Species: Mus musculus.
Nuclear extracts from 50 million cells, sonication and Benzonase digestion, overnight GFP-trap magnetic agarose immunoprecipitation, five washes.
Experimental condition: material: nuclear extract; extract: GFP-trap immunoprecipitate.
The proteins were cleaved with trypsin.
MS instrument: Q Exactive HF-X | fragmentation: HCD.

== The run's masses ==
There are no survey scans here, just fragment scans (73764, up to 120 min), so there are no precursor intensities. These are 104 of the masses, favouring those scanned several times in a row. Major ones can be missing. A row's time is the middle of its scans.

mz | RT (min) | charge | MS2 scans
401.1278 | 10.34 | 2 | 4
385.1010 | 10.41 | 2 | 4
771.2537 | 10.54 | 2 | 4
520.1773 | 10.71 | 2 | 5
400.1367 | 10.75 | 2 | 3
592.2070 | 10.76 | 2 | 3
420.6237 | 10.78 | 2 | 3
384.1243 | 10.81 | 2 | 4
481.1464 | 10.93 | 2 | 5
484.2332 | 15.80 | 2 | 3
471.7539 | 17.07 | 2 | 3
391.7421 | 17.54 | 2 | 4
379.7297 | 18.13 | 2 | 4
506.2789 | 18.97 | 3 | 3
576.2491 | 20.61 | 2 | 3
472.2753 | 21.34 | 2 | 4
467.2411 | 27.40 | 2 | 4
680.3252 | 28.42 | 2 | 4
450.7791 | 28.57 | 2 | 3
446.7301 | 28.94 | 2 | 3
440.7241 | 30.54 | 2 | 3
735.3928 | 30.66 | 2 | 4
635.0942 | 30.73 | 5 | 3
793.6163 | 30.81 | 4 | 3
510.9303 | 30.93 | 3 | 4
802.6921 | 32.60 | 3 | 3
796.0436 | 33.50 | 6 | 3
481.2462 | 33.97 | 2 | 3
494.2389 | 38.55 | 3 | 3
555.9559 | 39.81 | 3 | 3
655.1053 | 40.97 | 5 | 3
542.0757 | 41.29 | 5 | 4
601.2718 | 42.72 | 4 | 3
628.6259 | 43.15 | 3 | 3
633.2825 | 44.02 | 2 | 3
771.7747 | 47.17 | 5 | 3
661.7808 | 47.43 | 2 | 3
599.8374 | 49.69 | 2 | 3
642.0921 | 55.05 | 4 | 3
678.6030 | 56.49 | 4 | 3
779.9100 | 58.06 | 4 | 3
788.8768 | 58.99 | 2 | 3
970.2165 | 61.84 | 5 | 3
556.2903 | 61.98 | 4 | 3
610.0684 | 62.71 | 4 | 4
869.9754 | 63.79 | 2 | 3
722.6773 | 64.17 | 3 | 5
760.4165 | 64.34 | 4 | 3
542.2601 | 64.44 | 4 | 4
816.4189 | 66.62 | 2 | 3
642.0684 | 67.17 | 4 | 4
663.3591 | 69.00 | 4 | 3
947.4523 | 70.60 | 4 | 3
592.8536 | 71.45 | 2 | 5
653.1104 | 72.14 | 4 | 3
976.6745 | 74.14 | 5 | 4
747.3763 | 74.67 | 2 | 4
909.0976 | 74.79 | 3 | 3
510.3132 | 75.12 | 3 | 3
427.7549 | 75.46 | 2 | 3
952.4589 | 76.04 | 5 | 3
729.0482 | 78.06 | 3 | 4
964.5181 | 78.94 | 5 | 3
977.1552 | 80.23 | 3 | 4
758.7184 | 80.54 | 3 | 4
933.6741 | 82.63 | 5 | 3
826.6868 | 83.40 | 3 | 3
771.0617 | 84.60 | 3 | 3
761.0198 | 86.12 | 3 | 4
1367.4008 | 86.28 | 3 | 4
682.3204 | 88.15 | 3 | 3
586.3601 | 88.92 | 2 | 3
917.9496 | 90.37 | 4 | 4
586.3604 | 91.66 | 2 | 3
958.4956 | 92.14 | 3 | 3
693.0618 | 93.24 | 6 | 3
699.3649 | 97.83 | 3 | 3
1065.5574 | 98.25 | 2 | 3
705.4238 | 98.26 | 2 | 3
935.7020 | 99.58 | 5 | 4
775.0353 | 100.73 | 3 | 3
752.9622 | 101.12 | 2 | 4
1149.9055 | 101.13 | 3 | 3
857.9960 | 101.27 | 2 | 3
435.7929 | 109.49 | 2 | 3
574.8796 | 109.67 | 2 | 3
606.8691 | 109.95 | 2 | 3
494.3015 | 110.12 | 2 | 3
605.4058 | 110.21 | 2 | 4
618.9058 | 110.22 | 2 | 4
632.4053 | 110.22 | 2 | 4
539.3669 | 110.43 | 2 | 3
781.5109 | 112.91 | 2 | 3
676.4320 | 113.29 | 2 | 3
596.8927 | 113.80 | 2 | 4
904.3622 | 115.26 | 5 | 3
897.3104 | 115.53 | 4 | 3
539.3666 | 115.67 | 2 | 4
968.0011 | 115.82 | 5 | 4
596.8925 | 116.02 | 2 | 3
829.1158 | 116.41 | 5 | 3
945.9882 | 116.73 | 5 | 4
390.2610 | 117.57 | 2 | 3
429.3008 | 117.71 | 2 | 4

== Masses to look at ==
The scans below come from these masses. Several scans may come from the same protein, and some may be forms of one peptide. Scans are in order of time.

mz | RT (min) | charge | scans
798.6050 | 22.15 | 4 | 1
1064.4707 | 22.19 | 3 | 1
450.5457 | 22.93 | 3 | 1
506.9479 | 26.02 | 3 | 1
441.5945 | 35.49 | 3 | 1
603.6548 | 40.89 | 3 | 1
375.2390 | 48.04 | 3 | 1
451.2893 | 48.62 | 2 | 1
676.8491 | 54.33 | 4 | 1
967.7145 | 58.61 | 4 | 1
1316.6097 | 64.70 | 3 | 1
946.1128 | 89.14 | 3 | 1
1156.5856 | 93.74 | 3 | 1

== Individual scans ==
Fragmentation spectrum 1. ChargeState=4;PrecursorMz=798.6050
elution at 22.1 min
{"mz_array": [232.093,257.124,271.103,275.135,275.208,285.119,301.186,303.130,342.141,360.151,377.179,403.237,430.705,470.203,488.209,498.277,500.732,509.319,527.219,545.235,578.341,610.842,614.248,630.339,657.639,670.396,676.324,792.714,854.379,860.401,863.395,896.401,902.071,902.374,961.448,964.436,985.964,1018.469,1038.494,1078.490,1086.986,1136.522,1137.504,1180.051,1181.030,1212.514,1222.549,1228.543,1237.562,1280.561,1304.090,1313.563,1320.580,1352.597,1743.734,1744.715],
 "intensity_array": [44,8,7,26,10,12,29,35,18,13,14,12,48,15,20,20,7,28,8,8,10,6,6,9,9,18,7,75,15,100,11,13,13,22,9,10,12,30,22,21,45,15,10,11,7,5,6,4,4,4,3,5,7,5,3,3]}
Interpreted peaks: 232.093 (b3); 257.124 (internal AGQ); 275.135 (a4); 275.208 (y2); 285.119 (b4-H2O); 303.130 (b4); 342.141 (b5-H2O); 360.151 (b5); 430.705 (y7^2); 470.203 (b6-H2O); 488.209 (b6); 500.732 (y9-H2O^2); 509.319 (y4); 527.219 (b7-H2O); 545.235 (b7); 578.341 (y5-H3PO4); 614.248 (b8-H2O); 657.639 (y20^3); 676.324 (y5); 860.401 (y7); 902.071 (y28^3); 961.448 (y8); 985.964 (y20^2); 1018.469 (y9); 1086.986 (y22^2); 1136.522 (y23^2); 1228.543 (y25-NH3^2); 1280.561 (y26^2); 1320.580 (y13); 1352.597 (y28^2); 1743.734 (b20)
Possible identities:
1) SSGAGQGSSNSVSDTGAHGVQGSSAGTPSS(+79.97)PHKK (near certain, 98%)

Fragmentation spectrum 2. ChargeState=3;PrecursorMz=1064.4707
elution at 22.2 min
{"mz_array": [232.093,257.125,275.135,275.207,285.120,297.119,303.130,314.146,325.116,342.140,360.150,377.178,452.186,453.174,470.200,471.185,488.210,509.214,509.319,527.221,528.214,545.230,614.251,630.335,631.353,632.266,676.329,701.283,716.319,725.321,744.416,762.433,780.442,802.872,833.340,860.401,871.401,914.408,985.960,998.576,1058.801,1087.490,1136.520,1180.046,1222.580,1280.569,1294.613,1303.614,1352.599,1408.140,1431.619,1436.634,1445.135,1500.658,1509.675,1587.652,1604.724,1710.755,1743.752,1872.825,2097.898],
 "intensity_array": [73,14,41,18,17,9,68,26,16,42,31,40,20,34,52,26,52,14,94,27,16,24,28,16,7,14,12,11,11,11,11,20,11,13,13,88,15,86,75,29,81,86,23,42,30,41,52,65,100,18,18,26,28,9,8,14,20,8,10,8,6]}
Same neutral mass as scan 1, at another charge and at about the same time. The peaks in common include that scan's b20, y2, y4, y7, y20^2, y23^2, y26^2 and y28^2.
Interpreted peaks: 232.093 (b3); 257.125 (internal AGQ); 275.135 (a4); 275.207 (y2); 285.120 (b4-H2O); 303.130 (b4); 314.146 (internal GAGQ); 342.140 (b5-H2O); 360.150 (b5); 470.200 (b6-H2O); 471.185 (b6-NH3); 488.210 (b6); 509.319 (y4); 527.221 (b7-H2O); 545.230 (b7); 614.251 (b8-H2O); 632.266 (b8); 701.283 (b9-H2O); 716.319 (y14-NH3^2); 762.433 (y7-H3PO4); 802.872 (y16^2); 833.340 (b10); 860.401 (y7); 871.401 (y17^2); 985.960 (y20^2); 1058.801 (prec-NH3^3); 1136.520 (y23^2); 1180.046 (y24^2); 1280.569 (y26^2); 1303.614 (y28-H3PO4^2); 1352.599 (y28^2); 1431.619 (y14-NH3); 1436.634 (y30-NH3^2); 1445.135 (y30^2); 1500.658 (y32-NH3^2); 1587.652 (b18); 1604.724 (y16); 1743.752 (b20)
Possible identities:
1) SSGAGQGSSNSVSDTGAHGVQGSSAGTPSS(+79.97)PHKK (very likely, 90%)
2) SSGAGQGSSNSVSDTGAHGVQGSSAGTPS(+79.97)SPHKK (long shot, 5%)
Localization is not certain.

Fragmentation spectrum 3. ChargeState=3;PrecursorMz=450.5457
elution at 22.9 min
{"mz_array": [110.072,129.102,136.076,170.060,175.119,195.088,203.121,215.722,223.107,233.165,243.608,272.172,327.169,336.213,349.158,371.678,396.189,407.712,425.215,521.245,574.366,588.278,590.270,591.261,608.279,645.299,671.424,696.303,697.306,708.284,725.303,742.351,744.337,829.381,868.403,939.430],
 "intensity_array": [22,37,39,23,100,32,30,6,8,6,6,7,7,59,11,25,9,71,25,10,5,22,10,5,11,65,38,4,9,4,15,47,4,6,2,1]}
Interpreted peaks: 110.072 (Imm-H); 136.076 (Imm-Y); 175.119 (y1); 195.088 (b2); 327.169 (internal PTQ); 371.678 (y6^2); 425.215 (y3); 521.245 (b5); 588.278 (y4); 590.270 (b6-H2O); 608.279 (b6); 645.299 (y5); 742.351 (y6); 744.337 (b8-H2O); 829.381 (y7); 939.430 (y8-H2O)
Possible identities:
1) GHPTQSPGYSYR (near certain, 99%)

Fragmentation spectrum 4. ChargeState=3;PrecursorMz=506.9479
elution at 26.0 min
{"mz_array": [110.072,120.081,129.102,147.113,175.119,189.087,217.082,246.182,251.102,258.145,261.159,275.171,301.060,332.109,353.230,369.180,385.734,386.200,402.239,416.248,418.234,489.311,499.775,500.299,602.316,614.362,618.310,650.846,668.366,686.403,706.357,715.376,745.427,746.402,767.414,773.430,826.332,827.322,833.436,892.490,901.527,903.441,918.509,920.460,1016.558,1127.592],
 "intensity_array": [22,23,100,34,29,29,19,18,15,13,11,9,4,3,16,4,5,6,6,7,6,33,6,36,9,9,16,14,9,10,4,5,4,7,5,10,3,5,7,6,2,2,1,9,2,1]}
Interpreted peaks: 120.081 (Imm-F); 129.102 (y1-H2O); 147.113 (y1); 258.145 (y2-NH3); 275.171 (y2); 353.230 (b3); 386.200 (y3-H2O); 499.775 (b9-H2O^2); 500.299 (b4); 618.310 (y5); 686.403 (b6); 746.402 (y6); 773.430 (b7); 833.436 (y7); 901.527 (b8); 903.441 (y8-NH3); 920.460 (y8); 1016.558 (b9)
Possible identities:
1) RPVFVSSKDVEQK (near certain, 99%)

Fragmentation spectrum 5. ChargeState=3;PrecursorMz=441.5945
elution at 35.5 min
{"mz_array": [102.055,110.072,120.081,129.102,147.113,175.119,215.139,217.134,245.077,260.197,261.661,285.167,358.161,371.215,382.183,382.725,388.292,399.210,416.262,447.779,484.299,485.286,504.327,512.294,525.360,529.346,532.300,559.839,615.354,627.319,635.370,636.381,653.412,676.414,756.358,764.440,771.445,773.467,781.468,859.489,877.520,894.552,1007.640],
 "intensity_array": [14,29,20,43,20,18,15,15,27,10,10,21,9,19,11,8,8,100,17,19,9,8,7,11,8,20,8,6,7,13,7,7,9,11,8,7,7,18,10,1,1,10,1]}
Interpreted peaks: 110.072 (Imm-H); 120.081 (Imm-F); 175.119 (y1); 416.262 (y4); 529.346 (y5); 532.300 (b5-H2O); 676.414 (y6); 773.467 (y7)
Possible identities:
1) HGQKVPFLAVAR (very likely, 90%)
Further peaks fit a co-eluting peptide: RQNLDEILQQHKLK (4+, m/z 441.50): 147.113 (y1); 260.197 (y2); 285.167 (b2); 388.292 (y3); 399.210 (b3); 512.294 (b4); 627.319 (b5); 653.412 (y5); 756.358 (b6); 781.468 (y6); 894.552 (y7); 1007.640 (y8)

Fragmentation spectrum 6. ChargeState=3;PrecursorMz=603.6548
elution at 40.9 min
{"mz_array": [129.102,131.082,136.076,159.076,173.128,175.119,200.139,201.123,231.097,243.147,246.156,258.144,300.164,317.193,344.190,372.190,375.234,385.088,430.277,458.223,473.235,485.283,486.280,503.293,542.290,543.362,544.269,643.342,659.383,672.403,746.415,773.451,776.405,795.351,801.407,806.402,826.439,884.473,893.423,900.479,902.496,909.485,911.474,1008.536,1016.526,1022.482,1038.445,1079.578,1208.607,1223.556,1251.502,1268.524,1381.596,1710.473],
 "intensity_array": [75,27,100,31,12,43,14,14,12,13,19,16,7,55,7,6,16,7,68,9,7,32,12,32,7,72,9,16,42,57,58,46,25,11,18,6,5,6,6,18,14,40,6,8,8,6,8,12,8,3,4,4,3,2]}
Interpreted peaks: 131.082 (a2); 136.076 (Imm-Y); 159.076 (b2); 173.128 (internal VT-CO); 175.119 (y1); 201.123 (internal VT); 243.147 (y4-H2O^2); 258.144 (b3); 344.190 (internal TGGK); 372.190 (internal GGKE); 375.234 (y3); 473.235 (b6); 485.283 (y4-H2O); 503.293 (y4); 659.383 (y6); 746.415 (y7); 776.405 (y15^2); 801.407 (b9); 900.479 (b10); 909.485 (y8); 1008.536 (y9); 1079.578 (y10)
Possible identities:
1) SAVTGGKEAVYSGVQSLR (near certain, 99%)
Further peaks fit a co-eluting peptide: AKEESSYNETELLAAR (3+, m/z 604.30): 200.139 (b2); 246.156 (y2); 317.193 (y3); 430.277 (y4); 458.223 (b4); 543.362 (y5); 672.403 (y6); 773.451 (y7); 795.351 (b7); 902.496 (y8); 1268.524 (b11)

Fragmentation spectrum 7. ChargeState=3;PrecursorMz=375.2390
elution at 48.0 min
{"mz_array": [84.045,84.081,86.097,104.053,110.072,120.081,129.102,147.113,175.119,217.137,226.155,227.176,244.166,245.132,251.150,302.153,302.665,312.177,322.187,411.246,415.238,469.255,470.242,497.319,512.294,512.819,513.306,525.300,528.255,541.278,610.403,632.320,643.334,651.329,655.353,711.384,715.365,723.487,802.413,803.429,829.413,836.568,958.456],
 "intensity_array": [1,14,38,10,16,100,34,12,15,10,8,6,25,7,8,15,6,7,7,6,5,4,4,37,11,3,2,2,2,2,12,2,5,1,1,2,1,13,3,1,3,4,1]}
Interpreted peaks: 84.081 (Imm-K-NH3); 86.097 (Imm-L/I); 104.053 (Imm-M); 129.102 (a2); 175.119 (y1); 302.153 (internal GMI); 415.238 (internal GMIL); 497.319 (y4); 512.819 (y9^2); 610.403 (y5); 723.487 (y6); 836.568 (y7)
Possible identities:
1) VGMILLPKPR (near certain, 99%)
Further peaks fit a co-eluting peptide: ALHFYTFPK (3+, m/z 375.20): 147.113 (y1); 244.166 (y2); 322.187 (b3); 469.255 (b4); 632.320 (b5); 802.413 (y6)

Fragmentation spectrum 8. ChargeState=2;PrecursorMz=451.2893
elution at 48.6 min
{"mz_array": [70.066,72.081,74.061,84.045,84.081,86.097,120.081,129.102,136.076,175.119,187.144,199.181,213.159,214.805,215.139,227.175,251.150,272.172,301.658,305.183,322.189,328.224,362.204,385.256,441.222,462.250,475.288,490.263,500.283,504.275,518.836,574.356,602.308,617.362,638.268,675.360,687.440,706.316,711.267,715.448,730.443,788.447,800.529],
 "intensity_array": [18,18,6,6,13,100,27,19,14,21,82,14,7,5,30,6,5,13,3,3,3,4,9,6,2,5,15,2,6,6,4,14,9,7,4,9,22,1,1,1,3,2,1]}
Interpreted peaks: 72.081 (Imm-V); 74.061 (a1); 84.081 (Imm-K-NH3); 86.097 (Imm-L/I); 129.102 (y1-H2O); 187.144 (a2); 199.181 (internal LL-CO); 213.159 (internal LV); 215.139 (b2); 227.175 (internal LL); 305.183 (y3); 328.224 (b3); 362.204 (y4); 475.288 (y5); 574.356 (y6); 687.440 (y7); 800.529 (y8)
Possible identities:
1) TLLVLGSAK (near certain, 99%)

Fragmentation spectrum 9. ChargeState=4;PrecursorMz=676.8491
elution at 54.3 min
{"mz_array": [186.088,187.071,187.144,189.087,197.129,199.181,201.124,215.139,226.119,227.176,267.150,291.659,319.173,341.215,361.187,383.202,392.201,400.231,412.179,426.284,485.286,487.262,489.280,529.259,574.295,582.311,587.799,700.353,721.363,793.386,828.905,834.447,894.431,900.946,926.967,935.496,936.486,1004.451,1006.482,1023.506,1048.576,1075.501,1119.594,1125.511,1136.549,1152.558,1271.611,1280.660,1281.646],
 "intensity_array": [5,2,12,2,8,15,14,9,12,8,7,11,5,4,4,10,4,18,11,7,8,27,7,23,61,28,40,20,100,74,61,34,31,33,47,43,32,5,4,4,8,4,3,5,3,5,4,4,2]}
Interpreted peaks: 187.071 (internal AD); 187.144 (internal LT-CO); 197.129 (internal PV); 215.139 (internal LT); 226.119 (internal QP); 291.659 (b5^2); 361.187 (y6^2); 383.202 (y3-NH3); 392.201 (b10^3); 400.231 (y3); 487.262 (y4); 529.259 (b14^3); 574.295 (y5); 582.311 (b5); 587.799 (b10^2); 700.353 (b12^2); 721.363 (y6); 793.386 (b14^2); 828.905 (b15^2); 834.447 (y7); 926.967 (b17-H2O^2); 935.496 (y8); 1048.576 (y9)
Possible identities:
1) RRGPDHQPVMPQADALTLFSSPQR (very likely, 90%)

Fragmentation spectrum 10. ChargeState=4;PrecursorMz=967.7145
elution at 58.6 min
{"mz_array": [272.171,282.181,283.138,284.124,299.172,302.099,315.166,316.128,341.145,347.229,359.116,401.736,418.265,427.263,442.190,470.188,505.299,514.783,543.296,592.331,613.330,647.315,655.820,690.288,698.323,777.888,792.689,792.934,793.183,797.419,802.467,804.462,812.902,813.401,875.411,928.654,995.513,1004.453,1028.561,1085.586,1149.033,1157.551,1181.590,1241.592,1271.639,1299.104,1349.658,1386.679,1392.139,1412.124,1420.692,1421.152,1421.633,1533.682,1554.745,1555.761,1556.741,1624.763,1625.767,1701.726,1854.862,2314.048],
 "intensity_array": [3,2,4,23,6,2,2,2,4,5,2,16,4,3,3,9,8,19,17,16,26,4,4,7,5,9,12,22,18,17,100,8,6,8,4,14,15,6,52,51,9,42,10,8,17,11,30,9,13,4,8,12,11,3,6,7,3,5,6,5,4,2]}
Interpreted peaks: 284.124 (internal GEP); 299.172 (b3); 302.099 (internal DGE); 315.166 (internal KGE); 316.128 (internal WE); 341.145 (internal PADG); 347.229 (y3); 359.116 (internal DGEG); 401.736 (y8^2); 418.265 (y4); 427.263 (b4); 470.188 (internal PADGE); 505.299 (y5); 514.783 (y10^2); 543.296 (y11^2); 592.331 (y6); 613.330 (b6); 647.315 (b12-NH3^2); 655.820 (b12^2); 777.888 (y16^2); 797.419 (b8); 802.467 (y8); 812.902 (b15^2); 813.401 (b15^2+i); 995.513 (b10); 1028.561 (y10); 1085.586 (y11); 1149.033 (b21-NH3^2); 1157.551 (b21^2); 1181.590 (b11); 1241.592 (b23^2); 1271.639 (y13); 1299.104 (b24^2); 1386.679 (y14); 1392.139 (b26^2); 1412.124 (b27-NH3^2); 1533.682 (b29^2); 1554.745 (y16); 1555.761 (y16+i); 1854.862 (b17)
Possible identities:
1) VAQKGEPSPTWESNITEKESDPADGEGPEPLSSALSK (near certain, 99%)

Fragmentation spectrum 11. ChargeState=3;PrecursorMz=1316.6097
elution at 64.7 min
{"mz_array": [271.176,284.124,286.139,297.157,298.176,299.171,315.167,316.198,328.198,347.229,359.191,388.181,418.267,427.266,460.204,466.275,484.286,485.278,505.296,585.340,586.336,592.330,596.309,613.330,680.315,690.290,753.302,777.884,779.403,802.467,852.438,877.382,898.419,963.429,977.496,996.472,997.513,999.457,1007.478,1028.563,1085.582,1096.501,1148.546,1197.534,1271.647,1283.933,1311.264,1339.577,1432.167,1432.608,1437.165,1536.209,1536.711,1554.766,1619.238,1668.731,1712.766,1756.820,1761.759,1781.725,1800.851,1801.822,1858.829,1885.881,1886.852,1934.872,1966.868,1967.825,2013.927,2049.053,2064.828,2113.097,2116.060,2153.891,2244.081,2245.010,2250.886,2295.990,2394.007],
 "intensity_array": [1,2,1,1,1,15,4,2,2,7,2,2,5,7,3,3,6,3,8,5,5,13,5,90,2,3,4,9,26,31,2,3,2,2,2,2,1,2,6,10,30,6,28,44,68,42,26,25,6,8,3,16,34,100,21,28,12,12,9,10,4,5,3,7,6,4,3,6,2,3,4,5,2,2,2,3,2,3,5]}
Relative to scan 10, the neutral mass is about 79.98 Da heavier. The peaks in common include scan 10's y5, y6, y8, y10, y11, y13, y16 and y16^2. Moved by the same mass, divided by the ion's charge: that scan's b8 to 877.382, b17 to 1934.872, b21^2 to 1197.534.
Interpreted peaks: 271.176 (a3); 284.124 (internal GEP); 297.157 (internal KGE-H2O); 298.176 (internal PLS); 299.171 (b3); 315.167 (internal KGE); 328.198 (internal AQK); 347.229 (y3); 359.191 (internal TEK); 418.267 (y4); 427.266 (b4); 460.204 (internal KESD); 466.275 (b5-H2O); 484.286 (b5); 505.296 (y5); 592.330 (y6); 596.309 (b6-NH3); 613.330 (b6); 777.884 (y16^2); 779.403 (b8-H3PO4); 802.467 (y8); 877.382 (b8); 977.496 (b10-H3PO4); 1007.478 (y20^2); 1028.563 (y10); 1085.582 (y11); 1096.501 (b19^2); 1148.546 (b21-H3PO4^2); 1197.534 (b21^2); 1271.647 (y13); 1283.933 (prec-H3PO4^3); 1437.165 (y27^2); 1536.209 (y29^2); 1536.711 (y29^2+i); 1554.766 (y16); 1619.238 (y31-H3PO4^2); 1756.820 (y18); 1885.881 (y19); 1934.872 (b17)
Possible identities:
1) VAQKGEPS(+79.97)PTWESNITEKESDPADGEGPEPLSSALSK (near certain, 99%)

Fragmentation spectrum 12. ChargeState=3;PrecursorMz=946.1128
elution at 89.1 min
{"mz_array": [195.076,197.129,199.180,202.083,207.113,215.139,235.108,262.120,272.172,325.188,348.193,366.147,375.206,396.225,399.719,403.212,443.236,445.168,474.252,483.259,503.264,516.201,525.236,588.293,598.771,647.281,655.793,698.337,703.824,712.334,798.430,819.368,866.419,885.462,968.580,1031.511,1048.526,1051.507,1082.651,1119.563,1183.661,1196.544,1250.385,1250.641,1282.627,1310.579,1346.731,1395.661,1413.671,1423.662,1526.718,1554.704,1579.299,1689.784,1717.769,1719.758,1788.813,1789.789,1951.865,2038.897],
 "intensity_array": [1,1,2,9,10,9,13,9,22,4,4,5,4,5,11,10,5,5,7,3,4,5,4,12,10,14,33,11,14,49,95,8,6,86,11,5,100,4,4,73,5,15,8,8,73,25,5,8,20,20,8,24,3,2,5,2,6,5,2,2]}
Interpreted peaks: 202.083 (b2); 207.113 (internal YA-CO); 235.108 (internal YA); 262.120 (internal FN); 272.172 (y2); 325.188 (internal PLN); 366.147 (internal MYA); 375.206 (internal FNL); 396.225 (internal PLNA); 399.719 (y7^2); 403.212 (y3); 443.236 (y8^2); 445.168 (b4); 474.252 (y4); 516.201 (b5); 525.236 (b9^2); 588.293 (y5); 598.771 (b10^2); 647.281 (b11-NH3^2); 655.793 (b11^2); 698.337 (y12-H2O^2); 703.824 (b12-NH3^2); 712.334 (b12^2); 798.430 (y7); 819.368 (b7); 885.462 (y8); 1048.526 (y9); 1119.563 (y10); 1196.544 (b10); 1282.627 (y11); 1310.579 (b11); 1395.661 (y12-H2O); 1413.671 (y12); 1423.662 (b12); 1554.704 (b13); 1717.769 (b14); 1788.813 (b15); 1951.865 (b16); 2038.897 (b17)
Possible identities:
1) NSDQAFRTEFNLMYAYSPLNAMPR (near certain, 99%)

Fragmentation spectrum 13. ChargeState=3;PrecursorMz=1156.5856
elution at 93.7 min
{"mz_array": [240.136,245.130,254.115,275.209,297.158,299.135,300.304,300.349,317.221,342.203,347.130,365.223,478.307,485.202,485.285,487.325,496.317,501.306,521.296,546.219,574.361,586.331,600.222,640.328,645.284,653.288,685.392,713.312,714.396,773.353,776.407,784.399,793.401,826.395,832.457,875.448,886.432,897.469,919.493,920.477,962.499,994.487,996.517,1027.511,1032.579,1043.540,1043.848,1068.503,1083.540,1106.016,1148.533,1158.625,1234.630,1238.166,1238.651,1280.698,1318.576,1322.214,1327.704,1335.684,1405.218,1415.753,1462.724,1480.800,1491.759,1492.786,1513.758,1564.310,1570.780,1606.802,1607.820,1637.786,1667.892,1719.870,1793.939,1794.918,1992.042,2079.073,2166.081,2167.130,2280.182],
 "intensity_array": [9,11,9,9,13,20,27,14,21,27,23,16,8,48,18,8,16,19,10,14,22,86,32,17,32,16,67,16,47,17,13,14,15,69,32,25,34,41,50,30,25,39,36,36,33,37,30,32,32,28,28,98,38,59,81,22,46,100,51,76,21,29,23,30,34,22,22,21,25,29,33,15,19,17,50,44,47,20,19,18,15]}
Interpreted peaks: 317.221 (y3); 487.325 (y5); 574.361 (y6); 784.399 (b14-H2O^2); 793.401 (b14^2); 1027.511 (b9); 1234.630 (y12); 1335.684 (y13); 1491.759 (y15); 1606.802 (y16); 1719.870 (y17)
Possible identities:
1) GKNEDIDRVPFLNSYIDGVTMEEATVSGILGK (very likely, 90%)

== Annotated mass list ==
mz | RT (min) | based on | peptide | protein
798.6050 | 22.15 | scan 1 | SSGAGQGSSNSVSDTGAHGVQGSSAGTPSS(+79.97)PHKK | Setd5
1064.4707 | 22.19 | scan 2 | SSGAGQGSSNSVSDTGAHGVQGSSAGTPSS(+79.97)PHKK (site uncertain) | Setd5
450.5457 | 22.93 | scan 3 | GHPTQSPGYSYR | Setd5
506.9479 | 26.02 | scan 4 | RPVFVSSKDVEQK | Zc3hav1
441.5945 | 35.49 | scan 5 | HGQKVPFLAVAR | Lig1
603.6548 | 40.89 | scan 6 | SAVTGGKEAVYSGVQSLR | Zc3hav1
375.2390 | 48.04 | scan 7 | VGMILLPKPR | Ice2
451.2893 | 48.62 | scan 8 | TLLVLGSAK | Ice2
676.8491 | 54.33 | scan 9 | RRGPDHQPVMPQADALTLFSSPQR | Zc3hav1
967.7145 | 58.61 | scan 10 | VAQKGEPSPTWESNITEKESDPADGEGPEPLSSALSK | Setd5
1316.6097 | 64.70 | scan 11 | VAQKGEPS(+79.97)PTWESNITEKESDPADGEGPEPLSSALSK | Setd5
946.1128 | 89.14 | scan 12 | NSDQAFRTEFNLMYAYSPLNAMPR | Setd5
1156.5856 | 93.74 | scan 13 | GKNEDIDRVPFLNSYIDGVTMEEATVSGILGK | Zc3hav1

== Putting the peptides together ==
- Scans 1, 2, 3, 10, 11 and 12: 4 peptides of Histone-lysine N-methyltransferase SETD5 (Setd5, Q5XJV7). These scans cover residues 972-995, 1095-1128, 1190-1226 and 1263-1274 of its 1441 residues.
- Scans 4, 6, 9 and 13: 4 peptides of Zinc finger CCCH-type antiviral protein 1 (Zc3hav1, Q3UPF5). These scans cover residues 381-412, 498-515 and 772-808 of its 946 residues.
- Scans 7 and 8: 2 peptides of Little elongation complex subunit 2 (Ice2, Q3UZ18). These scans cover residues 78-87 and 214-222 of its 988 residues.